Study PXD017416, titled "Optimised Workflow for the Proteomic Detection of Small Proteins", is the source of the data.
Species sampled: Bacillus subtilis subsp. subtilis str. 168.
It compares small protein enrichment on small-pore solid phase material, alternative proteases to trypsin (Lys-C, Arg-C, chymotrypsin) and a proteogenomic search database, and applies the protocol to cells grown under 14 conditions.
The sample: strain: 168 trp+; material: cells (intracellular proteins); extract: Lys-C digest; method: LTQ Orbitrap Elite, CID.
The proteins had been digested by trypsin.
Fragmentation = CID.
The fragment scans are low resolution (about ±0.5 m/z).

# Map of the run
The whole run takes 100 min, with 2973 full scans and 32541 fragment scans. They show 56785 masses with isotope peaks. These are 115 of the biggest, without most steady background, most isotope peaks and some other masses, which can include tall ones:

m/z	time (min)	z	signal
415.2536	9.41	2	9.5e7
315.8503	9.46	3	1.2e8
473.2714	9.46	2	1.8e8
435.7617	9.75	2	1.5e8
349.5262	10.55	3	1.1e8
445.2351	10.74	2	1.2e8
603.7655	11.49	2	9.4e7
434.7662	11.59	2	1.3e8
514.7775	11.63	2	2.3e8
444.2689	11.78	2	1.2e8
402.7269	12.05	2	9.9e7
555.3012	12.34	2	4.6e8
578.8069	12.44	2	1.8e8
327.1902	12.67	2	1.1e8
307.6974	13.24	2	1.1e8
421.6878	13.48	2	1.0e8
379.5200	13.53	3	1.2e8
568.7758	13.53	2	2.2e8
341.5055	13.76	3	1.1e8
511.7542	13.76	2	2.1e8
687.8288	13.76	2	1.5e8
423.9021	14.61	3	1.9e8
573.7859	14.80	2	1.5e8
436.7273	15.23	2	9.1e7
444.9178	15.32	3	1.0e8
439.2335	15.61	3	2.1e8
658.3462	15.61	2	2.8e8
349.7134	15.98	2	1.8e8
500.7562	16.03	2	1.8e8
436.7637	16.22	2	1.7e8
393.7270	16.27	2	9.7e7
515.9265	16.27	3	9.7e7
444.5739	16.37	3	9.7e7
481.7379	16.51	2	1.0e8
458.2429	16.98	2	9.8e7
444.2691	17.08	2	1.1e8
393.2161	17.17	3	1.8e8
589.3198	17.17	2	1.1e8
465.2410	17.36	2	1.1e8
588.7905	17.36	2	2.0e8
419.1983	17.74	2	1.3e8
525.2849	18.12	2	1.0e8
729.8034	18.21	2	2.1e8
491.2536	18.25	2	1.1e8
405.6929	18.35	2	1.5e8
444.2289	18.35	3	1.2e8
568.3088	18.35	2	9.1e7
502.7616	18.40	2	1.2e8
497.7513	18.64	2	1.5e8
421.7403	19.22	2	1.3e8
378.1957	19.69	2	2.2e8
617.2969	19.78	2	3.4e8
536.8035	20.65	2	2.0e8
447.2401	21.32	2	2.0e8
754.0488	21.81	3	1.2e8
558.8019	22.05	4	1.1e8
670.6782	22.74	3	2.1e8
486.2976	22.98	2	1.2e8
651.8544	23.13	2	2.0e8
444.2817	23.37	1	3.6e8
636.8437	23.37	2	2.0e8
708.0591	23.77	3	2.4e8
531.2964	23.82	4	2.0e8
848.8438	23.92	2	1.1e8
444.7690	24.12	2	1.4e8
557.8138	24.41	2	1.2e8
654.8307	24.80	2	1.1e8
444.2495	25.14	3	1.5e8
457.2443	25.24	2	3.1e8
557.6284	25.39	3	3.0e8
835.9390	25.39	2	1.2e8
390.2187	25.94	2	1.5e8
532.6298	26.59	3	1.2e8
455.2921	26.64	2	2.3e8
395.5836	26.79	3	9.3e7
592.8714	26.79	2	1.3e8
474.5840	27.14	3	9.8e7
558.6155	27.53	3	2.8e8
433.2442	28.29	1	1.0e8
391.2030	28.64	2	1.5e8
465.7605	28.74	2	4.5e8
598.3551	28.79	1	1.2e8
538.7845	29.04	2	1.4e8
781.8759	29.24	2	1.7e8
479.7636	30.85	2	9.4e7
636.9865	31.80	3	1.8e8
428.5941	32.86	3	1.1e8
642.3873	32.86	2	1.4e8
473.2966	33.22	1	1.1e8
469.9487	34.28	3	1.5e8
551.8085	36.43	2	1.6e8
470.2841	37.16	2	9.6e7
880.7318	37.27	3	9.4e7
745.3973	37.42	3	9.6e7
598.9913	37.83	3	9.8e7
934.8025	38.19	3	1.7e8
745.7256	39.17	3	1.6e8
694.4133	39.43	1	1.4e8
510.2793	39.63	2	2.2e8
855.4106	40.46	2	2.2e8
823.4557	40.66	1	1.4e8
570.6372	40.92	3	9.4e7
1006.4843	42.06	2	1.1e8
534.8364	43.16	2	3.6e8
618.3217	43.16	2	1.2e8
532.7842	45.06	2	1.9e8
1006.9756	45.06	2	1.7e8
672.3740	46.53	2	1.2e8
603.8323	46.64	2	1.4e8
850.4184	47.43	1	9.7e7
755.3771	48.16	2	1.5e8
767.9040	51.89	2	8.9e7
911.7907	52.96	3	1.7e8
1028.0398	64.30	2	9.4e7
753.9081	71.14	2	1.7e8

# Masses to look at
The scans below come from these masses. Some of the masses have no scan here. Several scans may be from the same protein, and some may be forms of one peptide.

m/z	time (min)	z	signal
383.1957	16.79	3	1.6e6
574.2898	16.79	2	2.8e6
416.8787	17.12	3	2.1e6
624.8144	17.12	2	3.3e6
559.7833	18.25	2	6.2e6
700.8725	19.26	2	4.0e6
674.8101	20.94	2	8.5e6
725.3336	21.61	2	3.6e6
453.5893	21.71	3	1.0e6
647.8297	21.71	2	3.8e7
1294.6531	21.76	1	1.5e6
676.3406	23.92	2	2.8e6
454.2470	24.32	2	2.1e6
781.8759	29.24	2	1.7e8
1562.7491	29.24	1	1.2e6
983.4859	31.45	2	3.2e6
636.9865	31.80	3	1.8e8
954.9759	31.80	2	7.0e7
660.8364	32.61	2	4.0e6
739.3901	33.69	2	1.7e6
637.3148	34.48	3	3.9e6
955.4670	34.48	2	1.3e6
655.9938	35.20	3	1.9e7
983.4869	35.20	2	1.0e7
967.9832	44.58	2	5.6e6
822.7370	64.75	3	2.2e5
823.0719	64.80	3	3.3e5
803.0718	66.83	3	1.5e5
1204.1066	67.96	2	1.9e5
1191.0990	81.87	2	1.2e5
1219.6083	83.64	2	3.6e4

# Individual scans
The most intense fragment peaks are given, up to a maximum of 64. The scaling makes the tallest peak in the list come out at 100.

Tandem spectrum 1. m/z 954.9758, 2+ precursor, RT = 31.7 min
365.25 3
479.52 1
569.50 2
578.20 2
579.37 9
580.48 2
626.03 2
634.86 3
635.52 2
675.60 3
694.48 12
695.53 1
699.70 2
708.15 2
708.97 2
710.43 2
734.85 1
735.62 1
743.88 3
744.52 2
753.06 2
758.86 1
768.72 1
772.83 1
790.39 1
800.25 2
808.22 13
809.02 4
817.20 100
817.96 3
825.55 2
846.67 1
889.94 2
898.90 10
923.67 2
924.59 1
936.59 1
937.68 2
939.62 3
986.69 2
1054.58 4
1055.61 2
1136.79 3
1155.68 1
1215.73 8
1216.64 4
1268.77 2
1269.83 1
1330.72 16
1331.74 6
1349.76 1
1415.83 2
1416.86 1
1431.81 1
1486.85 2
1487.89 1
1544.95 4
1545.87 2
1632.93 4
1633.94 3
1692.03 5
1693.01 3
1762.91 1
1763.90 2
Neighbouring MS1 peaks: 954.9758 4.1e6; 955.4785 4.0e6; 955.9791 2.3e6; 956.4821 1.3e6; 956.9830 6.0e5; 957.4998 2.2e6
Best hit: IYPGENVGRGGDDTLFAK, 99%
Protein: Large ribosomal subunit protein bL27 (rpmA, P05657)
Assignments:
365.25 3 y3
479.52 1 n/a
569.50 2 n/a
578.20 2 n/a
579.37 9 y5
580.48 2 y5 iso1
626.03 2 n/a
634.86 3 n/a
635.52 2 n/a
675.60 3 y13++
694.48 12 y6
695.53 1 y6 iso1
699.70 2 n/a
708.15 2 n/a
708.97 2 n/a
710.43 2 n/a
734.85 1 n/a
735.62 1 n/a
743.88 3 n/a
744.52 2 n/a
753.06 2 n/a
758.86 1 n/a
768.72 1 n/a
772.83 1 n/a
790.39 1 n/a
800.25 2 n/a
808.22 13 y16-H2O++
809.02 4 n/a
817.20 100 y16++
817.96 3 n/a
825.55 2 n/a
846.67 1 n/a
889.94 2 n/a
898.90 10 y17++
923.67 2 n/a
924.59 1 n/a
936.59 1 n/a
937.68 2 n/a
939.62 3 n/a
986.69 2 n/a
1054.58 4 n/a
1055.61 2 n/a
1136.79 3 y11
1155.68 1 n/a
1215.73 8 b12
1216.64 4 b12 iso1
1268.77 2 n/a
1269.83 1 n/a
1330.72 16 b13
1331.74 6 n/a
1349.76 1 n/a
1415.83 2 n/a
1416.86 1 n/a
1431.81 1 n/a
1486.85 2 n/a
1487.89 1 n/a
1544.95 4 b15
1545.87 2 b15 iso1
1632.93 4 y16
1633.94 3 y16 iso1
1692.03 5 b16
1693.01 3 b16 iso1
1762.91 1 n/a
1763.90 2 n/a

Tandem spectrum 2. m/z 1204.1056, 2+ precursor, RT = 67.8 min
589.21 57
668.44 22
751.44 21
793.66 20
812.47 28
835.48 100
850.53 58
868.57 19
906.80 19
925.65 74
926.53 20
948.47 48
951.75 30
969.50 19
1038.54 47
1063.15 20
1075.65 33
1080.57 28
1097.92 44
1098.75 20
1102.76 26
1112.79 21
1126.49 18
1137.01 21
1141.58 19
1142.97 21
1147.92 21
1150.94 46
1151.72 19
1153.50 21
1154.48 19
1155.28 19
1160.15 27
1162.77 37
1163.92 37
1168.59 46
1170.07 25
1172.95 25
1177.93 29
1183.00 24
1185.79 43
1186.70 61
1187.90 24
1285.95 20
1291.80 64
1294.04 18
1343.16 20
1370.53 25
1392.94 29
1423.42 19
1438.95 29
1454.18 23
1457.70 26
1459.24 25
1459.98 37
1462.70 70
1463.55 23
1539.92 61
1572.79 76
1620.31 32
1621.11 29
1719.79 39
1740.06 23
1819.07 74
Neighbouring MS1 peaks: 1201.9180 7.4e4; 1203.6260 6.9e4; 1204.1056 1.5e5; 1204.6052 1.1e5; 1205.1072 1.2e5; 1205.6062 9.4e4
Best hit: (+26.02)-LAAEAGETVTFEDVLFVGGDNVK, 85%; else something unlisted, 15%
Protein: Large ribosomal subunit protein bL21 (rplU, P26908)
Assignments:
589.21 57 y6
668.44 22 b7
751.44 21 b8-H2O
793.66 20 n/a
812.47 28 n/a
835.48 100 y8
850.53 58 b9-H2O
868.57 19 b9
906.80 19 n/a
925.65 74 n/a
926.53 20 n/a
948.47 48 y9
951.75 30 n/a
969.50 19 b10
1038.54 47 n/a
1063.15 20 n/a
1075.65 33 n/a
1080.57 28 n/a
1097.92 44 n/a
1098.75 20 n/a
1102.76 26 n/a
1112.79 21 n/a
1126.49 18 n/a
1137.01 21 n/a
1141.58 19 n/a
1142.97 21 n/a
1147.92 21 n/a
1150.94 46 n/a
1151.72 19 n/a
1153.50 21 n/a
1154.48 19 n/a
1155.28 19 n/a
1160.15 27 n/a
1162.77 37 y11
1163.92 37 n/a
1168.59 46 n/a
1170.07 25 n/a
1172.95 25 n/a
1177.93 29 n/a
1183.00 24 n/a
1185.79 43 n/a
1186.70 61 n/a
1187.90 24 n/a
1285.95 20 n/a
1291.80 64 y12
1294.04 18 n/a
1343.16 20 n/a
1370.53 25 n/a
1392.94 29 n/a
1423.42 19 n/a
1438.95 29 y13
1454.18 23 n/a
1457.70 26 n/a
1459.24 25 n/a
1459.98 37 b14
1462.70 70 n/a
1463.55 23 n/a
1539.92 61 y14
1572.79 76 b15
1620.31 32 n/a
1621.11 29 n/a
1719.79 39 b16
1740.06 23 y16
1819.07 74 b17

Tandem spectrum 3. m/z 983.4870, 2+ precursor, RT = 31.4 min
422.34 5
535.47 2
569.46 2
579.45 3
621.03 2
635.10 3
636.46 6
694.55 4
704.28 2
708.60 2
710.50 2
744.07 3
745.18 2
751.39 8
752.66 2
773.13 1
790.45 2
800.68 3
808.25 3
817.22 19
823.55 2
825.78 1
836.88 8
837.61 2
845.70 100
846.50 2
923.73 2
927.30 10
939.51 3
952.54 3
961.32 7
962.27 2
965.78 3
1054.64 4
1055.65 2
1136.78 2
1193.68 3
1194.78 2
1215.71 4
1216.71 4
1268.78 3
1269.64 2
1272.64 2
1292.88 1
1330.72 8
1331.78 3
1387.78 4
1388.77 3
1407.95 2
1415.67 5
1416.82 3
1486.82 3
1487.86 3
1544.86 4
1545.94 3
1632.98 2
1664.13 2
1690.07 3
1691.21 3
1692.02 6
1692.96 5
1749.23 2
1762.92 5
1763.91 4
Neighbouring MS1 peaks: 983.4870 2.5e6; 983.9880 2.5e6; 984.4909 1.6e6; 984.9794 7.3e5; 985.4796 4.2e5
Best hit: not identified

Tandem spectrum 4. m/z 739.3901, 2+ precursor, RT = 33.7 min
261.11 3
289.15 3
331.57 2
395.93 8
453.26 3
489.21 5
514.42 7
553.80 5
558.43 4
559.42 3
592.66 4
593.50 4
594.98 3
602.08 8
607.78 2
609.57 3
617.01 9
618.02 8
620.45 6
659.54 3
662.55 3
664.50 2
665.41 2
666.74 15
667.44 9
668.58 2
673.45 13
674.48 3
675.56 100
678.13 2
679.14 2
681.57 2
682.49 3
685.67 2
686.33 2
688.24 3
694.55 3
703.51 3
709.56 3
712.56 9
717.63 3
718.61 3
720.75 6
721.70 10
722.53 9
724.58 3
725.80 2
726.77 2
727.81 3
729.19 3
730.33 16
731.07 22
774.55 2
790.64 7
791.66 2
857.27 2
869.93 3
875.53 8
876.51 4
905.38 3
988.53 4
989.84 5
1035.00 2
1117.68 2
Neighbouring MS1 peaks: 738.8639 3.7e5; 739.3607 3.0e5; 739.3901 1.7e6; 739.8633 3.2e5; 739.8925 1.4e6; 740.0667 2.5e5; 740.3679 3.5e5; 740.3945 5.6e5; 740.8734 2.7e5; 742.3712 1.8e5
Best hit: unassigned

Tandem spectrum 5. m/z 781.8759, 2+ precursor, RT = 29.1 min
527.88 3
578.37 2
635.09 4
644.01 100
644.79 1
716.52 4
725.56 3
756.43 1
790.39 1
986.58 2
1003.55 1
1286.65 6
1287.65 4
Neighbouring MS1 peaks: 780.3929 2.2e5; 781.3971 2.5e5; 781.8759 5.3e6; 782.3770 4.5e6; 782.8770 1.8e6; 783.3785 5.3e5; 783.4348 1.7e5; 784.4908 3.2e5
Against scan 1, the neutral mass is about 346.20 Da lighter. Shifted by that mass, divided by the ion's charge: scan 1's y16 to 1286.65 (y13 here), y16++ to 644.01 (y13++ here), y17++ to 725.56 (y14++ here).
Best hit: IYPGENVGRGGDDTL, 90%
Protein: Large ribosomal subunit protein bL27 (rpmA, P05657)
Assignments:
527.88 3 n/a
578.37 2 n/a
635.09 4 y13-H2O++
644.01 100 y13++
644.79 1 n/a
716.52 4 n/a
725.56 3 y14++
756.43 1 b7-NH3
790.39 1 n/a
986.58 2 n/a
1003.55 1 n/a
1286.65 6 y13
1287.65 4 y13 iso1

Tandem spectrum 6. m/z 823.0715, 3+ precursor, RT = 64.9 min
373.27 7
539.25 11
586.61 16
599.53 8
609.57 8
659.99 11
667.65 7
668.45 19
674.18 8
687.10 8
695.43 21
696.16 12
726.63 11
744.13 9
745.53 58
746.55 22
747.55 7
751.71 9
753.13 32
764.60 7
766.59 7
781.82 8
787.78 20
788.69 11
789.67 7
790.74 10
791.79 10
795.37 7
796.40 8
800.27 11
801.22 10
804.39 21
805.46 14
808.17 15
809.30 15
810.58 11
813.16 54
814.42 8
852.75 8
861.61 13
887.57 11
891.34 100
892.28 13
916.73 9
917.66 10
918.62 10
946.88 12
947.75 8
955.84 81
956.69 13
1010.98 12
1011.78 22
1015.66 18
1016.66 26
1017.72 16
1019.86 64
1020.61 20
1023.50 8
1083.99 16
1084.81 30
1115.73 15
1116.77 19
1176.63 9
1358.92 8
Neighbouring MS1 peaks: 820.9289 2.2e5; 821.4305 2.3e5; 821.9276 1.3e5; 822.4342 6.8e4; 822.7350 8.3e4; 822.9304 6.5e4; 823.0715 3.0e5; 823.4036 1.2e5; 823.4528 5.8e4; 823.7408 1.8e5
Best hit: EGLEQEFEDAFRQAAPIISGMK at M+1, 95%
Protein: Uncharacterized protein YczJ (yczJ, O31484)
Assignments:
373.27 7 y7++
539.25 11 b5-H2O or b9++
586.61 16 y11++
599.53 8 n/a
609.57 8 n/a
659.99 11 y12++
667.65 7 n/a
668.45 19 n/a
674.18 8 n/a
687.10 8 n/a
695.43 21 y13++
696.16 12 n/a
726.63 11 b12++
744.13 9 n/a
745.53 58 y7
746.55 22 y7 iso1
747.55 7 n/a
751.71 9 n/a
753.13 32 y14++
764.60 7 n/a
766.59 7 n/a
781.82 8 n/a
787.78 20 n/a
788.69 11 n/a
789.67 7 n/a
790.74 10 b13++
791.79 10 n/a
795.37 7 n/a
796.40 8 n/a
800.27 11 n/a
801.22 10 n/a
804.39 21 n/a
805.46 14 n/a
808.17 15 n/a
809.30 15 n/a
810.58 11 n/a
813.16 54 n/a
814.42 8 n/a
852.75 8 n/a
861.61 13 b15++
887.57 11 y9
891.34 100 y16++
892.28 13 n/a
916.73 9 n/a
917.66 10 n/a
918.62 10 n/a
946.88 12 n/a
947.75 8 n/a
955.84 81 y17++
956.69 13 n/a
1010.98 12 n/a
1011.78 22 n/a
1015.66 18 y10
1016.66 26 n/a
1017.72 16 n/a
1019.86 64 y18++
1020.61 20 n/a
1023.50 8 n/a
1083.99 16 y19++
1084.81 30 n/a
1115.73 15 n/a
1116.77 19 n/a
1176.63 9 n/a
1358.92 8 n/a

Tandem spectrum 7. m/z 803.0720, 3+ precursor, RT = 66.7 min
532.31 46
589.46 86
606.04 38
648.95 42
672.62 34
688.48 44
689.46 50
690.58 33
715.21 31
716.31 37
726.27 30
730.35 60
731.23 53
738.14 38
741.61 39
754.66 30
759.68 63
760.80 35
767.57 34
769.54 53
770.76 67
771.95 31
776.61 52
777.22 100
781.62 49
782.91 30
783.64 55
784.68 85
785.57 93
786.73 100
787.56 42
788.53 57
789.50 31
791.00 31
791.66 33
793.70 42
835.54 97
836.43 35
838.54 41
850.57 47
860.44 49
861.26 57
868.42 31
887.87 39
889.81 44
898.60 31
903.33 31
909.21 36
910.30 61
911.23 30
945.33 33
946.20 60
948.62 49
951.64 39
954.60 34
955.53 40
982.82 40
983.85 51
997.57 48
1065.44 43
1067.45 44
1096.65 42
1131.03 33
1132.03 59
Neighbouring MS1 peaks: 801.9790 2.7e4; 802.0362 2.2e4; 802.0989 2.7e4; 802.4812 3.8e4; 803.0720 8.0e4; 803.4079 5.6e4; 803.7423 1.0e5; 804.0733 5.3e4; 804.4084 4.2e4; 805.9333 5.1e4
Best hit: (+26.02)-LAAEAGETVTFEDVLFVGGDNVK, 25%; else something unlisted, 75%
Protein: Large ribosomal subunit protein bL21 (rplU, P26908), if the peptide is right
Assignments:
532.31 46 y5
589.46 86 y6
606.04 38 n/a
648.95 42 n/a
672.62 34 n/a
688.48 44 y7
689.46 50 n/a
690.58 33 n/a
715.21 31 n/a
716.31 37 n/a
726.27 30 n/a
730.35 60 n/a
731.23 53 n/a
738.14 38 n/a
741.61 39 n/a
754.66 30 n/a
759.68 63 n/a
760.80 35 n/a
767.57 34 n/a
769.54 53 b8
770.76 67 y14++
771.95 31 n/a
776.61 52 n/a
777.22 100 n/a
781.62 49 n/a
782.91 30 n/a
783.64 55 n/a
784.68 85 n/a
785.57 93 n/a
786.73 100 n/a
787.56 42 n/a
788.53 57 n/a
789.50 31 n/a
791.00 31 n/a
791.66 33 n/a
793.70 42 n/a
835.54 97 y8
836.43 35 y8 iso1
838.54 41 n/a
850.57 47 n/a
860.44 49 b16++
861.26 57 n/a
868.42 31 b9
887.87 39 n/a
889.81 44 n/a
898.60 31 n/a
903.33 31 n/a
909.21 36 n/a
910.30 61 b17++
911.23 30 n/a
945.33 33 n/a
946.20 60 n/a
948.62 49 y9
951.64 39 n/a
954.60 34 n/a
955.53 40 n/a
982.82 40 n/a
983.85 51 n/a
997.57 48 n/a
1065.44 43 n/a
1067.45 44 n/a
1096.65 42 n/a
1131.03 33 n/a
1132.03 59 n/a

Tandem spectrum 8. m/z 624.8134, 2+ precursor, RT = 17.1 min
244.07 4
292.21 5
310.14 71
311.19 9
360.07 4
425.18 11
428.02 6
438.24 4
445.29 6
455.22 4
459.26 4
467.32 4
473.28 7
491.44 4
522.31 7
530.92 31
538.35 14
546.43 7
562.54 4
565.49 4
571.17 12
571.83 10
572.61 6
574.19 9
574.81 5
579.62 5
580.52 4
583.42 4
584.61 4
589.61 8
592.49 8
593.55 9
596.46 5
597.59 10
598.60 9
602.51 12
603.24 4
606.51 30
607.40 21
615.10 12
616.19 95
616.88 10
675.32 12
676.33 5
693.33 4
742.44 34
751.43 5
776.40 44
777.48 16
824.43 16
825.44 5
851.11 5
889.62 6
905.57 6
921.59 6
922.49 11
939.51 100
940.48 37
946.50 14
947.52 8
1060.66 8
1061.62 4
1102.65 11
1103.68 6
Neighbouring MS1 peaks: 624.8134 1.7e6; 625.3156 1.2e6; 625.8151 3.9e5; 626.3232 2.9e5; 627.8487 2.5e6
Best hit: TSNGITHIDYK, 99%
Protein: Small ribosomal subunit protein bS18 (rpsR, P21475)
Assignments:
244.07 4 n/a
292.21 5 y2-H2O
310.14 71 y2
311.19 9 n/a
360.07 4 b4
425.18 11 y3
428.02 6 n/a
438.24 4 n/a
445.29 6 n/a
455.22 4 b5-H2O
459.26 4 n/a
467.32 4 n/a
473.28 7 b5
491.44 4 n/a
522.31 7 n/a
530.92 31 y9++
538.35 14 y4
546.43 7 n/a
562.54 4 n/a
565.49 4 n/a
571.17 12 n/a
571.83 10 n/a
572.61 6 n/a
574.19 9 b6
574.81 5 n/a
579.62 5 n/a
580.52 4 n/a
583.42 4 n/a
584.61 4 n/a
589.61 8 n/a
592.49 8 n/a
593.55 9 n/a
596.46 5 n/a
597.59 10 n/a
598.60 9 n/a
602.51 12 n/a
603.24 4 n/a
606.51 30 n/a
607.40 21 n/a
615.10 12 n/a
616.19 95 prec-H2O++
616.88 10 n/a
675.32 12 y5
676.33 5 y5 iso1
693.33 4 b7-H2O
742.44 34 n/a
751.43 5 n/a
776.40 44 y6
777.48 16 y6 iso1
824.43 16 b8
825.44 5 b8 iso1
851.11 5 n/a
889.62 6 y7
905.57 6 n/a
921.59 6 b9-H2O
922.49 11 b9-NH3
939.51 100 b9
940.48 37 b9 iso1
946.50 14 y8
947.52 8 y8 iso1
1060.66 8 y9
1061.62 4 y9 iso1
1102.65 11 b10
1103.68 6 b10 iso1

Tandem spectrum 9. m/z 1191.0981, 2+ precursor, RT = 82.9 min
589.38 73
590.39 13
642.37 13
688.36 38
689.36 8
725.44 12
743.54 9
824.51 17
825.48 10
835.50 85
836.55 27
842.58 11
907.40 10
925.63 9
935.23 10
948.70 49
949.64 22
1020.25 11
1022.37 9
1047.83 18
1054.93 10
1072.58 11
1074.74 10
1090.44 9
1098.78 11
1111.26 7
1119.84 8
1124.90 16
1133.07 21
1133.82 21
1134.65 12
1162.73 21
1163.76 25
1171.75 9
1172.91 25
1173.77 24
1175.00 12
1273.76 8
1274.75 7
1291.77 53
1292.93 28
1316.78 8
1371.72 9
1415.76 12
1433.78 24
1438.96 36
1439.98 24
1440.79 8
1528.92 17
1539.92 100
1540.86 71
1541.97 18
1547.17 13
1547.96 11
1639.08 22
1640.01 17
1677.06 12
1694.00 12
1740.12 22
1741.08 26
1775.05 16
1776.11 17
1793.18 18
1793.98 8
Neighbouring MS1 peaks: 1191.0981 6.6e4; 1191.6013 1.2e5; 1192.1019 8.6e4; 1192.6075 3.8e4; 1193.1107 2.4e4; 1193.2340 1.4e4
Against scan 2, the neutral mass is about 26.02 Da lighter. The peaks in common include that scan's y6, y8, y9, y11, y12, y13, y14 and y16. Moved by the same mass: scan 2's b7 to 642.37, b9 to 842.58, b14 to 1433.78, b16 to 1694.00, b17 to 1793.18.
Best hit: LAAEAGETVTFEDVLFVGGDNVK, 99%
Protein: Large ribosomal subunit protein bL21 (rplU, P26908)
Assignments:
589.38 73 y6
590.39 13 y6 iso1
642.37 13 b7
688.36 38 y7
689.36 8 y7 iso1
725.44 12 b8-H2O
743.54 9 b8
824.51 17 b9-H2O
825.48 10 b9-H2O iso1
835.50 85 y8
836.55 27 y8 iso1
842.58 11 b9
907.40 10 n/a
925.63 9 b10-H2O
935.23 10 y17++
948.70 49 y9
949.64 22 y9 iso1
1020.25 11 n/a
1022.37 9 n/a
1047.83 18 y10
1054.93 10 n/a
1072.58 11 b11-H2O
1074.74 10 n/a
1090.44 9 n/a
1098.78 11 n/a
1111.26 7 n/a
1119.84 8 n/a
1124.90 16 n/a
1133.07 21 n/a
1133.82 21 n/a
1134.65 12 n/a
1162.73 21 y11
1163.76 25 n/a
1171.75 9 n/a
1172.91 25 n/a
1173.77 24 n/a
1175.00 12 n/a
1273.76 8 y12-H2O
1274.75 7 n/a
1291.77 53 y12
1292.93 28 y12 iso1
1316.78 8 b13-H2O
1371.72 9 n/a
1415.76 12 b14-H2O
1433.78 24 b14
1438.96 36 y13
1439.98 24 y13 iso1
1440.79 8 n/a
1528.92 17 b15-H2O
1539.92 100 y14
1540.86 71 y14 iso1
1541.97 18 n/a
1547.17 13 n/a
1547.96 11 n/a
1639.08 22 y15
1640.01 17 y15 iso1
1677.06 12 n/a
1694.00 12 b16
1740.12 22 y16
1741.08 26 y16 iso1
1775.05 16 b17-H2O
1776.11 17 b17-H2O iso1
1793.18 18 b17
1793.98 8 n/a

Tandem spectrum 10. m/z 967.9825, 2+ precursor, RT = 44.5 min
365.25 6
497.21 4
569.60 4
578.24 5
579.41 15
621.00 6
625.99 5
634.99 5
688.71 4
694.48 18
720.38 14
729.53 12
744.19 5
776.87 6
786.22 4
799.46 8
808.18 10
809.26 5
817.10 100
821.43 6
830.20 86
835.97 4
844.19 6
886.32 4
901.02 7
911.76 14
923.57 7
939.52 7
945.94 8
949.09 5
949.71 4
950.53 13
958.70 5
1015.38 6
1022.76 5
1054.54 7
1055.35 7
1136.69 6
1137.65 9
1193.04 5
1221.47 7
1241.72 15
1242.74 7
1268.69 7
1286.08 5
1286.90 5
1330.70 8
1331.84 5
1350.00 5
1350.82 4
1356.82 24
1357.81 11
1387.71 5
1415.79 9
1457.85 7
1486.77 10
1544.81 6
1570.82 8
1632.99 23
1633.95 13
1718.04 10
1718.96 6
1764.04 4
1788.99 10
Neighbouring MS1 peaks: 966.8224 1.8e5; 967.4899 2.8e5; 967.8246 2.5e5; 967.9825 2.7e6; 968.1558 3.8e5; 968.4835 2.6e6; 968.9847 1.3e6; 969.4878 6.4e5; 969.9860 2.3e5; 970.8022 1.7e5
Relative to scan 1, the neutral mass is about 26.01 Da heavier. The peaks in common include scan 1's y3, y5, y6, y11, y16 and y16++. Moved by the same mass: that scan's b12 to 1241.72, b13 to 1356.82, b15 to 1570.82, b16 to 1718.04.
Best hit: (+26.02)-IYPGENVGRGGDDTLFAK, 65%; else something unlisted, 35%
Protein: Large ribosomal subunit protein bL27 (rpmA, P05657), if the peptide is right
Assignments:
365.25 6 y3
497.21 4 n/a
569.60 4 n/a
578.24 5 n/a
579.41 15 y5
621.00 6 n/a
625.99 5 n/a
634.99 5 n/a
688.71 4 n/a
694.48 18 y6
720.38 14 n/a
729.53 12 b14++
744.19 5 n/a
776.87 6 n/a
786.22 4 n/a
799.46 8 b7
808.18 10 y16-H2O++
809.26 5 n/a
817.10 100 y16++
821.43 6 n/a
830.20 86 n/a
835.97 4 n/a
844.19 6 n/a
886.32 4 n/a
901.02 7 n/a
911.76 14 n/a
923.57 7 y9
939.52 7 n/a
945.94 8 n/a
949.09 5 n/a
949.71 4 n/a
950.53 13 n/a
958.70 5 n/a
1015.38 6 n/a
1022.76 5 n/a
1054.54 7 n/a
1055.35 7 n/a
1136.69 6 y11
1137.65 9 n/a
1193.04 5 n/a
1221.47 7 n/a
1241.72 15 b12
1242.74 7 b12 iso1
1268.69 7 n/a
1286.08 5 n/a
1286.90 5 n/a
1330.70 8 n/a
1331.84 5 n/a
1350.00 5 n/a
1350.82 4 n/a
1356.82 24 b13
1357.81 11 b13 iso1
1387.71 5 n/a
1415.79 9 n/a
1457.85 7 b14
1486.77 10 n/a
1544.81 6 n/a
1570.82 8 b15
1632.99 23 y16
1633.95 13 y16 iso1
1718.04 10 b16
1718.96 6 b16 iso1
1764.04 4 n/a
1788.99 10 b17

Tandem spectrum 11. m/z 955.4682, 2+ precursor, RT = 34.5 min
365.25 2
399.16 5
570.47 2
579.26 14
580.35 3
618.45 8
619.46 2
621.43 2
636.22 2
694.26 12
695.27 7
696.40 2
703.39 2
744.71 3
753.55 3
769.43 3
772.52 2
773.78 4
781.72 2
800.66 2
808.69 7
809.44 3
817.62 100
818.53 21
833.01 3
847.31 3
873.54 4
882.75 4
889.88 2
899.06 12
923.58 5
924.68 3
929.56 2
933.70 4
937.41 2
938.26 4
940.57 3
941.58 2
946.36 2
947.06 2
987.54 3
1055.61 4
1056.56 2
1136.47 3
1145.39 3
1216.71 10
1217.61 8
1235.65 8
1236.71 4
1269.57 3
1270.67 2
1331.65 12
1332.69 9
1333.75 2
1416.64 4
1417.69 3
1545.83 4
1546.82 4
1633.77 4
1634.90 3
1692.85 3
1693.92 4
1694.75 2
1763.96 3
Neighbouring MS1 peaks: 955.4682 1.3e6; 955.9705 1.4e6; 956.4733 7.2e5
Compared with scan 1, the neutral mass is about 0.98 Da heavier. Shared peaks include scan 1's y3, y5, y6, y11, y16++ and y17++.
Best hit: IYPGEN(+0.98)VGRGGDDTLFAK, 90%
Protein: Large ribosomal subunit protein bL27 (rpmA, P05657)
Assignments:
365.25 2 y3
399.16 5 n/a
570.47 2 n/a
579.26 14 y5
580.35 3 y5 iso1
618.45 8 y12++
619.46 2 n/a
621.43 2 n/a
636.22 2 n/a
694.26 12 y6
695.27 7 n/a
696.40 2 n/a
703.39 2 n/a
744.71 3 n/a
753.55 3 n/a
769.43 3 n/a
772.52 2 n/a
773.78 4 n/a
781.72 2 n/a
800.66 2 n/a
808.69 7 n/a
809.44 3 n/a
817.62 100 y16++
818.53 21 n/a
833.01 3 n/a
847.31 3 n/a
873.54 4 n/a
882.75 4 n/a
889.88 2 n/a
899.06 12 y17++
923.58 5 y9
924.68 3 y9 iso1
929.56 2 n/a
933.70 4 n/a
937.41 2 n/a
938.26 4 n/a
940.57 3 n/a
941.58 2 n/a
946.36 2 n/a
947.06 2 n/a
987.54 3 b9
1055.61 4 n/a
1056.56 2 n/a
1136.47 3 y11
1145.39 3 n/a
1216.71 10 b12
1217.61 8 b12 iso1
1235.65 8 y12
1236.71 4 y12 iso1
1269.57 3 n/a
1270.67 2 n/a
1331.65 12 b13
1332.69 9 b13 iso1
1333.75 2 n/a
1416.64 4 n/a
1417.69 3 n/a
1545.83 4 b15
1546.82 4 b15 iso1
1633.77 4 y16
1634.90 3 y16 iso1
1692.85 3 b16
1693.92 4 b16 iso1
1694.75 2 n/a
1763.96 3 b17

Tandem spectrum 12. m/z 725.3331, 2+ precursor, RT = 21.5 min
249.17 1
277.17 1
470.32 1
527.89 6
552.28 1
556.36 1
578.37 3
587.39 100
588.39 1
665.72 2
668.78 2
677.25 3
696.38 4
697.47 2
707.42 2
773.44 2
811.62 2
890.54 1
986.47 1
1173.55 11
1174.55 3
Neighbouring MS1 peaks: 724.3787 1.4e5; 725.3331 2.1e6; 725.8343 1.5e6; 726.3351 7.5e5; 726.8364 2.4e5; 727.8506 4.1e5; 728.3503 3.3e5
Against scan 1, this peptide measures about 459.29 Da lighter. Moved by the same mass, divided by the ion's charge: that scan's y11 to 677.25 (y7 here), y16 to 1173.55 (y12 here), y16++ to 587.39 (y12++ here).
Best hit: IYPGENVGRGGDDT, 90%
Protein: Large ribosomal subunit protein bL27 (rpmA, P05657)
Assignments:
249.17 1 a2
277.17 1 b2
470.32 1 n/a
527.89 6 n/a
552.28 1 n/a
556.36 1 n/a
578.37 3 y12-H2O++
587.39 100 y12++
588.39 1 n/a
665.72 2 n/a
668.78 2 n/a
677.25 3 y7
696.38 4 n/a
697.47 2 n/a
707.42 2 n/a
773.44 2 b7
811.62 2 n/a
890.54 1 n/a
986.47 1 n/a
1173.55 11 y12
1174.55 3 y12 iso1

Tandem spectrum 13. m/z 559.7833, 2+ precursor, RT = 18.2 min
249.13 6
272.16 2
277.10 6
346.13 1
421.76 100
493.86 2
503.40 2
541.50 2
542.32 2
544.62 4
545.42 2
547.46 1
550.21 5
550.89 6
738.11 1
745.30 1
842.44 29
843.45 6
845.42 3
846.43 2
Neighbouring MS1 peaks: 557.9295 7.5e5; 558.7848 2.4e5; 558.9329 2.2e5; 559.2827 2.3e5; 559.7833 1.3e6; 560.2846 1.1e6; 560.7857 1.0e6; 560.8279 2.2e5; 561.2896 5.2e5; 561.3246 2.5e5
Compared with scan 12, this peptide measures about 331.10 Da lighter. Recurring here: scan 12's b2. Shifted by that mass, divided by the ion's charge: that scan's y12 to 842.44 (y9 here), y12++ to 421.76 (y9++ here).
Best hit: IYPGENVGRGG, 99%
Protein: Large ribosomal subunit protein bL27 (rpmA, P05657)
Assignments:
249.13 6 a2
272.16 2 y3-NH3
277.10 6 b2
346.13 1 n/a
421.76 100 y9++
493.86 2 b9++
503.40 2 n/a
541.50 2 n/a
542.32 2 n/a
544.62 4 n/a
545.42 2 n/a
547.46 1 n/a
550.21 5 n/a
550.89 6 prec-H2O++
738.11 1 n/a
745.30 1 n/a
842.44 29 y9
843.45 6 y9 iso1
845.42 3 n/a
846.43 2 n/a

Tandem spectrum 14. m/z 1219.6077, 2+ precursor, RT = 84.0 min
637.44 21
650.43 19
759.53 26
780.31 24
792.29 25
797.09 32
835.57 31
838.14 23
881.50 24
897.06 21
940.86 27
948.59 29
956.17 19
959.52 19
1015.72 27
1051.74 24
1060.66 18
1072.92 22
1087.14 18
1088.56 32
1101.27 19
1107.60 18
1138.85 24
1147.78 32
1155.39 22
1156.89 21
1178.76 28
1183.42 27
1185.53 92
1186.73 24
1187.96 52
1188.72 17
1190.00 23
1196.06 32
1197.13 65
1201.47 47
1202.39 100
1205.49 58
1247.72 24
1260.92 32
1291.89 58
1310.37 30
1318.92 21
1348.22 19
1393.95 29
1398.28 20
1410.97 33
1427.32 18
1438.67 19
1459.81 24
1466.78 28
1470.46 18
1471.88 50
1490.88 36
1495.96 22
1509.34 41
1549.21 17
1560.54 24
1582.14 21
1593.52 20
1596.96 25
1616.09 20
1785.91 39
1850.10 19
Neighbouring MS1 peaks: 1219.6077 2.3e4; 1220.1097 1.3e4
Best hit: (+57.02)-LAAEAGETVTFEDVLFVGGDNVK, 30%; else something unlisted, 70%
Protein: Large ribosomal subunit protein bL21 (rplU, P26908), if the peptide is right
Assignments:
637.44 21 n/a
650.43 19 n/a
759.53 26 n/a
780.31 24 n/a
792.29 25 n/a
797.09 32 n/a
835.57 31 y8
838.14 23 n/a
881.50 24 b9-H2O
897.06 21 n/a
940.86 27 n/a
948.59 29 y9
956.17 19 n/a
959.52 19 n/a
1015.72 27 n/a
1051.74 24 n/a
1060.66 18 n/a
1072.92 22 n/a
1087.14 18 n/a
1088.56 32 n/a
1101.27 19 n/a
1107.60 18 n/a
1138.85 24 n/a
1147.78 32 b11
1155.39 22 n/a
1156.89 21 n/a
1178.76 28 n/a
1183.42 27 n/a
1185.53 92 n/a
1186.73 24 n/a
1187.96 52 n/a
1188.72 17 n/a
1190.00 23 n/a
1196.06 32 n/a
1197.13 65 n/a
1201.47 47 n/a
1202.39 100 n/a
1205.49 58 n/a
1247.72 24 n/a
1260.92 32 n/a
1291.89 58 y12
1310.37 30 n/a
1318.92 21 n/a
1348.22 19 n/a
1393.95 29 n/a
1398.28 20 n/a
1410.97 33 n/a
1427.32 18 n/a
1438.67 19 y13
1459.81 24 n/a
1466.78 28 n/a
1470.46 18 n/a
1471.88 50 n/a
1490.88 36 b14
1495.96 22 n/a
1509.34 41 n/a
1549.21 17 n/a
1560.54 24 n/a
1582.14 21 n/a
1593.52 20 n/a
1596.96 25 n/a
1616.09 20 n/a
1785.91 39 n/a
1850.10 19 b17

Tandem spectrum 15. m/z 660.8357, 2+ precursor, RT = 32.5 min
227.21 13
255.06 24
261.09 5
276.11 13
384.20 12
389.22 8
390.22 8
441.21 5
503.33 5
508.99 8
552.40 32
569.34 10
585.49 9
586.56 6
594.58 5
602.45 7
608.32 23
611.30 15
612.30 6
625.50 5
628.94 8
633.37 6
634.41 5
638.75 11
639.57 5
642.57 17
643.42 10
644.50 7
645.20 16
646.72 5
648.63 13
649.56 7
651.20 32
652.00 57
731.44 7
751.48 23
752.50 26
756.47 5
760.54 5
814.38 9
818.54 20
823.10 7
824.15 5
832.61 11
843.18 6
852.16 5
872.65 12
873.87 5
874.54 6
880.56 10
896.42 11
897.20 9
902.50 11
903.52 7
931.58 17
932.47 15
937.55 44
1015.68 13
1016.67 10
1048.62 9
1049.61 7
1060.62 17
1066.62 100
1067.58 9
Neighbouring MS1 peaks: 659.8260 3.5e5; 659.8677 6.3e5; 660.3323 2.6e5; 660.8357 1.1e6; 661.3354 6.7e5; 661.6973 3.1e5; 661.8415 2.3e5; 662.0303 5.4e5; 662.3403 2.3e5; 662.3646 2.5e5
Best hit: (+26.02)-VEEGQTVYIEK, 65%; else something unlisted, 35%
Protein: Large ribosomal subunit protein bL21 (rplU, P26908), if the peptide is right
Assignments:
227.21 13 a2
255.06 24 b2
261.09 5 n/a
276.11 13 y2
384.20 12 b3
389.22 8 y3
390.22 8 n/a
441.21 5 b4
503.33 5 n/a
508.99 8 n/a
552.40 32 y4
569.34 10 b5
585.49 9 n/a
586.56 6 n/a
594.58 5 n/a
602.45 7 n/a
608.32 23 n/a
611.30 15 n/a
612.30 6 n/a
625.50 5 n/a
628.94 8 n/a
633.37 6 y5-H2O
634.41 5 n/a
638.75 11 n/a
639.57 5 n/a
642.57 17 n/a
643.42 10 n/a
644.50 7 n/a
645.20 16 n/a
646.72 5 n/a
648.63 13 n/a
649.56 7 n/a
651.20 32 n/a
652.00 57 prec-H2O++
731.44 7 n/a
751.48 23 b7-H2O
752.50 26 y6
756.47 5 n/a
760.54 5 n/a
814.38 9 n/a
818.54 20 n/a
823.10 7 n/a
824.15 5 n/a
832.61 11 n/a
843.18 6 n/a
852.16 5 n/a
872.65 12 n/a
873.87 5 n/a
874.54 6 n/a
880.56 10 y7
896.42 11 n/a
897.20 9 n/a
902.50 11 n/a
903.52 7 n/a
931.58 17 n/a
932.47 15 n/a
937.55 44 y8
1015.68 13 n/a
1016.67 10 n/a
1048.62 9 n/a
1049.61 7 n/a
1060.62 17 n/a
1066.62 100 y9
1067.58 9 y9 iso1

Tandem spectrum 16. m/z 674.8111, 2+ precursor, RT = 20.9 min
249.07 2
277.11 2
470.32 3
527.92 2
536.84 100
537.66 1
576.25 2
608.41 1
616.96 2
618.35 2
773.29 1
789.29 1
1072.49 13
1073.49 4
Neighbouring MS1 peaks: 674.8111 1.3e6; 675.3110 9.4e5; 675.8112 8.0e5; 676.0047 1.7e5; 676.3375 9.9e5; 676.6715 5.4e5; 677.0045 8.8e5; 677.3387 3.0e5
Relative to scan 12, the neutral mass is about 101.04 Da lighter. The peaks in common include scan 12's b2 and b7. Shifted by that mass, divided by the ion's charge: that scan's y7 to 576.25 (y6 here), y12 to 1072.49 (y11 here), y12++ to 536.84 (y11++ here).
Best hit: IYPGENVGRGGDD, 99%
Protein: Large ribosomal subunit protein bL27 (rpmA, P05657)
Assignments:
249.07 2 y2
277.11 2 b2
470.32 3 n/a
527.92 2 n/a
536.84 100 y11++
537.66 1 n/a
576.25 2 y6
608.41 1 n/a
616.96 2 n/a
618.35 2 y12++
773.29 1 b7
789.29 1 y8
1072.49 13 y11
1073.49 4 y11 iso1

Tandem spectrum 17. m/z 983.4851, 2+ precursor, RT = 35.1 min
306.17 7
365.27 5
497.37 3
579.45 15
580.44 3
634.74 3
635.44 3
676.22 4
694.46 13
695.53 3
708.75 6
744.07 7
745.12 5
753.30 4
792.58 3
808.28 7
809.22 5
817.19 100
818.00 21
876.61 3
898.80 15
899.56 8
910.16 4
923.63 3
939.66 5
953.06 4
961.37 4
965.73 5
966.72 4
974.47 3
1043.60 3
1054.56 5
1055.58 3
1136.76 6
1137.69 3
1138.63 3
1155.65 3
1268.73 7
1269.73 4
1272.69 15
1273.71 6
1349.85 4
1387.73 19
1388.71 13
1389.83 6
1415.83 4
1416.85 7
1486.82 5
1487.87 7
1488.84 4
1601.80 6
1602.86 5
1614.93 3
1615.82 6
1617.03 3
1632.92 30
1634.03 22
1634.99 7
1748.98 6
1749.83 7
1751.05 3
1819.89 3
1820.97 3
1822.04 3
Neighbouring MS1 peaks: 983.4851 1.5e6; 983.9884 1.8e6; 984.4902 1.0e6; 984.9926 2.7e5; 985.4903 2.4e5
Compared with scan 1, the neutral mass is about 57.02 Da heavier. The peaks in common include scan 1's y3, y5, y6, y11, y16, y16++ and y17++. Shifted by that mass: that scan's b12 to 1272.69, b13 to 1387.73, b15 to 1601.80, b16 to 1748.98.
Best hit: (+57.02)-IYPGENVGRGGDDTLFAK, 90%
Protein: Large ribosomal subunit protein bL27 (rpmA, P05657)
Assignments:
306.17 7 n/a
365.27 5 y3
497.37 3 n/a
579.45 15 y5
580.44 3 y5 iso1
634.74 3 n/a
635.44 3 n/a
676.22 4 n/a
694.46 13 y6
695.53 3 y6 iso1
708.75 6 n/a
744.07 7 n/a
745.12 5 n/a
753.30 4 n/a
792.58 3 n/a
808.28 7 n/a
809.22 5 n/a
817.19 100 y16++
818.00 21 n/a
876.61 3 n/a
898.80 15 y17++
899.56 8 n/a
910.16 4 n/a
923.63 3 y9
939.66 5 n/a
953.06 4 n/a
961.37 4 n/a
965.73 5 n/a
966.72 4 n/a
974.47 3 n/a
1043.60 3 b9
1054.56 5 n/a
1055.58 3 n/a
1136.76 6 y11
1137.69 3 y11 iso1
1138.63 3 n/a
1155.65 3 n/a
1268.73 7 n/a
1269.73 4 n/a
1272.69 15 b12
1273.71 6 b12 iso1
1349.85 4 y13
1387.73 19 b13
1388.71 13 b13 iso1
1389.83 6 n/a
1415.83 4 n/a
1416.85 7 n/a
1486.82 5 n/a
1487.87 7 n/a
1488.84 4 n/a
1601.80 6 b15
1602.86 5 b15 iso1
1614.93 3 y16-H2O
1615.82 6 y16-NH3
1617.03 3 n/a
1632.92 30 y16
1634.03 22 y16 iso1
1634.99 7 n/a
1748.98 6 b16
1749.83 7 b16 iso1
1751.05 3 n/a
1819.89 3 b17
1820.97 3 b17 iso1
1822.04 3 n/a

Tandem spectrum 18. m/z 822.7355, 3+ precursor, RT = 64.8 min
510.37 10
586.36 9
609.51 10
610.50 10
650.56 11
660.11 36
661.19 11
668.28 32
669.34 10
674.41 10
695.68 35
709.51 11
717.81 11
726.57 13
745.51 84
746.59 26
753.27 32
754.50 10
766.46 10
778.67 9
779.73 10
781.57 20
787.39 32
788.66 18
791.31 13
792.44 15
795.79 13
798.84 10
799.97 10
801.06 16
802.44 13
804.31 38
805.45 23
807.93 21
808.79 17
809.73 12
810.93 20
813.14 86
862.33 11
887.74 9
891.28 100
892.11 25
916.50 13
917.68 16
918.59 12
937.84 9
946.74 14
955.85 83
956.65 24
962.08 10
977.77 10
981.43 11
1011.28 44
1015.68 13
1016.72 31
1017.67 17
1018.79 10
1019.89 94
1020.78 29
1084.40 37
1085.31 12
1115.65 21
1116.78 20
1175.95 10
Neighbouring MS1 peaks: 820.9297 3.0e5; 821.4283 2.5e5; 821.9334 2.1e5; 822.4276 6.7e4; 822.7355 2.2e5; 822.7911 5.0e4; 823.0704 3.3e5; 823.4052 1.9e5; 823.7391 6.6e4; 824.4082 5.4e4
Best hit: EGLEQEFEDAFRQAAPIISGMK, 99%
Protein: Uncharacterized protein YczJ (yczJ, O31484)
Assignments:
510.37 10 n/a
586.36 9 y11++
609.51 10 n/a
610.50 10 n/a
650.56 11 n/a
660.11 36 y12++
661.19 11 n/a
668.28 32 b6-H2O
669.34 10 b6-H2O iso1
674.41 10 n/a
695.68 35 y13++
709.51 11 n/a
717.81 11 n/a
726.57 13 b12++
745.51 84 y7
746.59 26 y7 iso1
753.27 32 y14++
754.50 10 n/a
766.46 10 n/a
778.67 9 n/a
779.73 10 n/a
781.57 20 n/a
787.39 32 n/a
788.66 18 n/a
791.31 13 n/a
792.44 15 n/a
795.79 13 n/a
798.84 10 n/a
799.97 10 n/a
801.06 16 n/a
802.44 13 n/a
804.31 38 n/a
805.45 23 n/a
807.93 21 n/a
808.79 17 n/a
809.73 12 n/a
810.93 20 n/a
813.14 86 n/a
862.33 11 n/a
887.74 9 n/a
891.28 100 y16++
892.11 25 n/a
916.50 13 n/a
917.68 16 n/a
918.59 12 n/a
937.84 9 n/a
946.74 14 n/a
955.85 83 y17++
956.65 24 n/a
962.08 10 n/a
977.77 10 n/a
981.43 11 n/a
1011.28 44 n/a
1015.68 13 y10
1016.72 31 n/a
1017.67 17 n/a
1018.79 10 n/a
1019.89 94 y18++
1020.78 29 n/a
1084.40 37 y19++
1085.31 12 n/a
1115.65 21 n/a
1116.78 20 n/a
1175.95 10 n/a

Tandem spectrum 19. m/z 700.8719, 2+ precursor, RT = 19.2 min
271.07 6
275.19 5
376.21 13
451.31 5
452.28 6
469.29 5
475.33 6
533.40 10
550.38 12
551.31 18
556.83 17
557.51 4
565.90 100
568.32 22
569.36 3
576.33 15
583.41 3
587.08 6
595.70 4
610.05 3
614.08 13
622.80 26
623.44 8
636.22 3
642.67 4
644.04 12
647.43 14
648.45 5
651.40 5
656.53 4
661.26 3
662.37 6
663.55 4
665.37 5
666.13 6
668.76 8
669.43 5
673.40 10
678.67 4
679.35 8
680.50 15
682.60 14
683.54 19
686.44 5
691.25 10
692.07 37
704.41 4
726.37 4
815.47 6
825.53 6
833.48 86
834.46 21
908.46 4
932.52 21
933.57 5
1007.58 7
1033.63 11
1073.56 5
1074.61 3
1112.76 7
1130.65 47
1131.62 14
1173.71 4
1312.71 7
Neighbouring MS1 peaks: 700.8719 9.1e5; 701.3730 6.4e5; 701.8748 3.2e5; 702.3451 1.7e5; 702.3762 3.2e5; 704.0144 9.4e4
Best hit: unidentified

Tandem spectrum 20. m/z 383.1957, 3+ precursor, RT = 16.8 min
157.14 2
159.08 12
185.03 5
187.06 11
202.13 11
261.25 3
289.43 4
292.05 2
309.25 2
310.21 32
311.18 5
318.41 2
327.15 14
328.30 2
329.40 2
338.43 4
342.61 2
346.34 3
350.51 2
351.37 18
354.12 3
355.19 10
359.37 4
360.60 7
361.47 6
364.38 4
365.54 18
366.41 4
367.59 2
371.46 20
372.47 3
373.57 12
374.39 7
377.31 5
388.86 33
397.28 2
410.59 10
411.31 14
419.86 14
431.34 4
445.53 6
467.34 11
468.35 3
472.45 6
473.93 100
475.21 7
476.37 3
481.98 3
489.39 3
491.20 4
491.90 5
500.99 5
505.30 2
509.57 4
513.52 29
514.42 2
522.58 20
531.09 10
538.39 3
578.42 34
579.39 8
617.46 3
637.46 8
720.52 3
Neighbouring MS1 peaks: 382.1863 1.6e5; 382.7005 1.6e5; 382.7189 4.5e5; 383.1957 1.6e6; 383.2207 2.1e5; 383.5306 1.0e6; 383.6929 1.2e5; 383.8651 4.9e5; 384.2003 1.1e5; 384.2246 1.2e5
Against scan 8, this peptide measures about 101.05 Da lighter. Recurring here: scan 8's y2, y4 and y9++.
Best hit: SNGITHIDYK, 99%
Protein: Small ribosomal subunit protein bS18 (rpsR, P21475)
Assignments:
157.14 2 n/a
159.08 12 n/a
185.03 5 n/a
187.06 11 n/a
202.13 11 b2
261.25 3 n/a
289.43 4 n/a
292.05 2 n/a
309.25 2 n/a
310.21 32 y2
311.18 5 n/a
318.41 2 n/a
327.15 14 n/a
328.30 2 n/a
329.40 2 n/a
338.43 4 n/a
342.61 2 n/a
346.34 3 n/a
350.51 2 n/a
351.37 18 n/a
354.12 3 n/a
355.19 10 b4-NH3
359.37 4 n/a
360.60 7 n/a
361.47 6 n/a
364.38 4 n/a
365.54 18 n/a
366.41 4 n/a
367.59 2 n/a
371.46 20 n/a
372.47 3 n/a
373.57 12 n/a
374.39 7 n/a
377.31 5 n/a
388.86 33 y6++
397.28 2 n/a
410.59 10 n/a
411.31 14 n/a
419.86 14 b8++
431.34 4 n/a
445.53 6 n/a
467.34 11 n/a
468.35 3 n/a
472.45 6 n/a
473.93 100 y8++
475.21 7 n/a
476.37 3 n/a
481.98 3 n/a
489.39 3 n/a
491.20 4 n/a
491.90 5 n/a
500.99 5 n/a
505.30 2 n/a
509.57 4 n/a
513.52 29 n/a
514.42 2 n/a
522.58 20 n/a
531.09 10 y9++
538.39 3 y4
578.42 34 n/a
579.39 8 n/a
617.46 3 n/a
637.46 8 n/a
720.52 3 n/a

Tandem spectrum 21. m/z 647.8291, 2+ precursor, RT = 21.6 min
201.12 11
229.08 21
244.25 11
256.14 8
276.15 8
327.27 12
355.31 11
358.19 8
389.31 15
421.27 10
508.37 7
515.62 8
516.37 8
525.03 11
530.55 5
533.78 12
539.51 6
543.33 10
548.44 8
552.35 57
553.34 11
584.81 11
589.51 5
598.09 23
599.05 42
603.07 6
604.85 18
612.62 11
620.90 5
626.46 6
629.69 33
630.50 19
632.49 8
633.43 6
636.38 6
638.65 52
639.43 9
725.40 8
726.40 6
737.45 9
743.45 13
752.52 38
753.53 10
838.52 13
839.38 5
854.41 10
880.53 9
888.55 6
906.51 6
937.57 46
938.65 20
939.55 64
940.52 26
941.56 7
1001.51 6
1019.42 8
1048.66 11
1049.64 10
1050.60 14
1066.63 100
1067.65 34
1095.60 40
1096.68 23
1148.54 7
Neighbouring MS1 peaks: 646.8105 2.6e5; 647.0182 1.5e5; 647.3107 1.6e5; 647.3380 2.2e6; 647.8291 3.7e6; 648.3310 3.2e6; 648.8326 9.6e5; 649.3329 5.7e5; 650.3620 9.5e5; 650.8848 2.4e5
Best hit: VEEGQTVYIEK, 99%
Protein: Large ribosomal subunit protein bL21 (rplU, P26908)
Assignments:
201.12 11 a2
229.08 21 b2
244.25 11 n/a
256.14 8 n/a
276.15 8 y2
327.27 12 n/a
355.31 11 n/a
358.19 8 b3
389.31 15 y3
421.27 10 n/a
508.37 7 n/a
515.62 8 n/a
516.37 8 n/a
525.03 11 y9-H2O++
530.55 5 n/a
533.78 12 y9++
539.51 6 n/a
543.33 10 b5
548.44 8 n/a
552.35 57 y4
553.34 11 y4 iso1
584.81 11 n/a
589.51 5 y10-H2O++
598.09 23 n/a
599.05 42 n/a
603.07 6 n/a
604.85 18 n/a
612.62 11 n/a
620.90 5 n/a
626.46 6 b6-H2O
629.69 33 n/a
630.50 19 n/a
632.49 8 n/a
633.43 6 n/a
636.38 6 n/a
638.65 52 prec-H2O++
639.43 9 n/a
725.40 8 b7-H2O
726.40 6 n/a
737.45 9 n/a
743.45 13 b7
752.52 38 y6
753.53 10 y6 iso1
838.52 13 n/a
839.38 5 n/a
854.41 10 n/a
880.53 9 y7
888.55 6 b8-H2O
906.51 6 b8
937.57 46 y8
938.65 20 y8 iso1
939.55 64 n/a
940.52 26 n/a
941.56 7 n/a
1001.51 6 b9-H2O
1019.42 8 n/a
1048.66 11 y9-H2O
1049.64 10 n/a
1050.60 14 n/a
1066.63 100 y9
1067.65 34 y9 iso1
1095.60 40 n/a
1096.68 23 n/a
1148.54 7 b10

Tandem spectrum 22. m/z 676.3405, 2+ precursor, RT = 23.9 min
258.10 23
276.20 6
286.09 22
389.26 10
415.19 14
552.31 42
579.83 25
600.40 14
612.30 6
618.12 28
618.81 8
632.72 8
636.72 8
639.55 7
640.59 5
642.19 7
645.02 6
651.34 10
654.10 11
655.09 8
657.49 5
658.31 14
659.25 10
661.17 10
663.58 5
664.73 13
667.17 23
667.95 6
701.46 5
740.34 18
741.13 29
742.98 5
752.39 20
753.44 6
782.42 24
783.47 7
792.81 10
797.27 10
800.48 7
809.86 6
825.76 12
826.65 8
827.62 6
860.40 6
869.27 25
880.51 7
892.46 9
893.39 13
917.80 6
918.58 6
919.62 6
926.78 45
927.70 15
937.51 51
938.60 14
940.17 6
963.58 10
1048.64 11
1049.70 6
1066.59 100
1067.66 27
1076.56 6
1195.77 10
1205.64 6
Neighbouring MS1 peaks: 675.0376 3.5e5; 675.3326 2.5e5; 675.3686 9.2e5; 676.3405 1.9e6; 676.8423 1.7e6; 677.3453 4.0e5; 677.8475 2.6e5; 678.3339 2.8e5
Relative to scan 21, this peptide measures about 57.02 Da heavier. Recurring here: that scan's y2, y3, y4, y6, y7, y8 and y9. Shifted by that mass: scan 21's b2 to 286.09, b3 to 415.19, b5 to 600.40, b7 to 800.48, b8 to 963.58.
Best hit: (+57.02)-VEEGQTVYIEK, 70%; else VE(+57.02)EGQTVYIEK, 15%; else something unlisted, 15%
The fragments leave the site open.
Protein: Large ribosomal subunit protein bL21 (rplU, P26908)
Assignments, assuming the first:
258.10 23 a2 or y2-H2O
276.20 6 y2
286.09 22 b2
389.26 10 y3
415.19 14 b3
552.31 42 y4
579.83 25 n/a
600.40 14 b5
612.30 6 n/a
618.12 28 n/a
618.81 8 n/a
632.72 8 n/a
636.72 8 n/a
639.55 7 n/a
640.59 5 n/a
642.19 7 n/a
645.02 6 n/a
651.34 10 y5
654.10 11 n/a
655.09 8 n/a
657.49 5 n/a
658.31 14 n/a
659.25 10 n/a
661.17 10 n/a
663.58 5 n/a
664.73 13 n/a
667.17 23 prec-H2O++
667.95 6 n/a
701.46 5 b6
740.34 18 n/a
741.13 29 n/a
742.98 5 n/a
752.39 20 y6
753.44 6 y6 iso1
782.42 24 b7-H2O
783.47 7 n/a
792.81 10 n/a
797.27 10 n/a
800.48 7 b7
809.86 6 n/a
825.76 12 n/a
826.65 8 n/a
827.62 6 n/a
860.40 6 n/a
869.27 25 n/a
880.51 7 y7
892.46 9 n/a
893.39 13 n/a
917.80 6 n/a
918.58 6 n/a
919.62 6 n/a
926.78 45 n/a
927.70 15 n/a
937.51 51 y8
938.60 14 y8 iso1
940.17 6 n/a
963.58 10 b8
1048.64 11 n/a
1049.70 6 n/a
1066.59 100 y9
1067.66 27 y9 iso1
1076.56 6 b9
1195.77 10 n/a
1205.64 6 b10

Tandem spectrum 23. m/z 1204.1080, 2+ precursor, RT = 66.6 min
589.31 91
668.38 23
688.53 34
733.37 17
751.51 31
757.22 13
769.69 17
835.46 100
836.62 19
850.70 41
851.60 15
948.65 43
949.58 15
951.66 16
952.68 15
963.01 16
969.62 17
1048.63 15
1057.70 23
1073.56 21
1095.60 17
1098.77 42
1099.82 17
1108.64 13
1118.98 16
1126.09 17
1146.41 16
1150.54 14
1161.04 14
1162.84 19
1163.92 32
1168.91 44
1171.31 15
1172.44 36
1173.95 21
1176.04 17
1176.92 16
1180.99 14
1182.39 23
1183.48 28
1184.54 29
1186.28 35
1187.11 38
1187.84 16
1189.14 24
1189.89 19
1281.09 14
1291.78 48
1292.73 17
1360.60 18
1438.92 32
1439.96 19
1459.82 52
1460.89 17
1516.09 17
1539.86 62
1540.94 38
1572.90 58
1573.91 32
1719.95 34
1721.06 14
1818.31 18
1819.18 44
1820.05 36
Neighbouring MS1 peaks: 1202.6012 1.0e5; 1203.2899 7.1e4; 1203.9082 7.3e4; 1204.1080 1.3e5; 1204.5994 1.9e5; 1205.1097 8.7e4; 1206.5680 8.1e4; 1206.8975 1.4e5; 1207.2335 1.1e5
Same precursor as scan 2. Shared peaks include that scan's b17, y6, y8, y9, y11, y12, y13 and y14.
Best hit: (+26.02)-LAAEAGETVTFEDVLFVGGDNVK, 85%; else something unlisted, 15%
Protein: Large ribosomal subunit protein bL21 (rplU, P26908)
Assignments:
589.31 91 y6
668.38 23 b7
688.53 34 y7
733.37 17 n/a
751.51 31 b8-H2O
757.22 13 n/a
769.69 17 n/a
835.46 100 y8
836.62 19 y8 iso1
850.70 41 n/a
851.60 15 n/a
948.65 43 y9
949.58 15 y9 iso1
951.66 16 b10-H2O
952.68 15 n/a
963.01 16 n/a
969.62 17 b10
1048.63 15 n/a
1057.70 23 n/a
1073.56 21 n/a
1095.60 17 n/a
1098.77 42 n/a
1099.82 17 n/a
1108.64 13 n/a
1118.98 16 n/a
1126.09 17 n/a
1146.41 16 n/a
1150.54 14 n/a
1161.04 14 n/a
1162.84 19 y11
1163.92 32 n/a
1168.91 44 n/a
1171.31 15 n/a
1172.44 36 n/a
1173.95 21 n/a
1176.04 17 n/a
1176.92 16 n/a
1180.99 14 n/a
1182.39 23 n/a
1183.48 28 n/a
1184.54 29 n/a
1186.28 35 n/a
1187.11 38 n/a
1187.84 16 n/a
1189.14 24 n/a
1189.89 19 n/a
1281.09 14 n/a
1291.78 48 y12
1292.73 17 y12 iso1
1360.60 18 b13
1438.92 32 y13
1439.96 19 y13 iso1
1459.82 52 b14
1460.89 17 b14 iso1
1516.09 17 n/a
1539.86 62 y14
1540.94 38 y14 iso1
1572.90 58 b15
1573.91 32 b15 iso1
1719.95 34 b16
1721.06 14 b16 iso1
1818.31 18 n/a
1819.18 44 b17
1820.05 36 b17 iso1

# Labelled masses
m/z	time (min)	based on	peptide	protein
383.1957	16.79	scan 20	SNGITHIDYK	rpsR
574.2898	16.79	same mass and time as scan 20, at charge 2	SNGITHIDYK	rpsR
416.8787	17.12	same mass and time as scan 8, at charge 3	TSNGITHIDYK	rpsR
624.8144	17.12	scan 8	TSNGITHIDYK	rpsR
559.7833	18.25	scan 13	IYPGENVGRGG	rpmA
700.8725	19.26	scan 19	no label	-
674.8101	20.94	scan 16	IYPGENVGRGGDD	rpmA
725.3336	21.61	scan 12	IYPGENVGRGGDDT	rpmA
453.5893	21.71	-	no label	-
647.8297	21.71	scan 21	VEEGQTVYIEK	rplU
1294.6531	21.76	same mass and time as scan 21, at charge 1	VEEGQTVYIEK	rplU
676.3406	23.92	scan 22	(+57.02)-VEEGQTVYIEK (site uncertain)	rplU
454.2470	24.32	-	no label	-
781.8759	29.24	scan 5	IYPGENVGRGGDDTL	rpmA
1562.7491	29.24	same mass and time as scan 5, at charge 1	IYPGENVGRGGDDTL	rpmA
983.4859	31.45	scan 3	no label	-
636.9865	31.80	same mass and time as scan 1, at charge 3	IYPGENVGRGGDDTLFAK	rpmA
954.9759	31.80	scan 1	IYPGENVGRGGDDTLFAK	rpmA
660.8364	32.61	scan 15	(+26.02)-VEEGQTVYIEK (uncertain)	rplU, if the peptide is right
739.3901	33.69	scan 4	no label	-
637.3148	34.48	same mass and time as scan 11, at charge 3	IYPGEN(+0.98)VGRGGDDTLFAK	rpmA
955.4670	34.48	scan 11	IYPGEN(+0.98)VGRGGDDTLFAK	rpmA
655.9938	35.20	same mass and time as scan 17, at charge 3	(+57.02)-IYPGENVGRGGDDTLFAK	rpmA
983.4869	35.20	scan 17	(+57.02)-IYPGENVGRGGDDTLFAK	rpmA
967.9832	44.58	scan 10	(+26.02)-IYPGENVGRGGDDTLFAK (uncertain)	rpmA, if the peptide is right
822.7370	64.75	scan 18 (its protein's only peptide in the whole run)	EGLEQEFEDAFRQAAPIISGMK	yczJ (rests on one peptide)
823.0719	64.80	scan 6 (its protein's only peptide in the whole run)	EGLEQEFEDAFRQAAPIISGMK at M+1	yczJ (rests on one peptide)
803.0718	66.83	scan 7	(+26.02)-LAAEAGETVTFEDVLFVGGDNVK (only a guess)	rplU, if the peptide is right
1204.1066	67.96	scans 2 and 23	(+26.02)-LAAEAGETVTFEDVLFVGGDNVK	rplU
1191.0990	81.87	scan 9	LAAEAGETVTFEDVLFVGGDNVK	rplU
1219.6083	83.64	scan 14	(+57.02)-LAAEAGETVTFEDVLFVGGDNVK (only a guess)	rplU, if the peptide is right

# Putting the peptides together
- Scans 1, 5, 11, 12, 13, 16 and 17: 5 peptides of Large ribosomal subunit protein bL27 (rpmA, P05657). These scans cover residues 53-70 of its 94 residues. Scan 10 may belong here too.
- Scans 2, 9, 21, 22 and 23: 2 peptides of Large ribosomal subunit protein bL21 (rplU, P26908). These scans cover residues 14-47 of its 102 residues. Scans 7, 14 and 15 may belong here too.
- Scans 8 and 20: 2 peptides of Small ribosomal subunit protein bS18 (rpsR, P21475). These scans cover residues 19-29 of its 79 residues.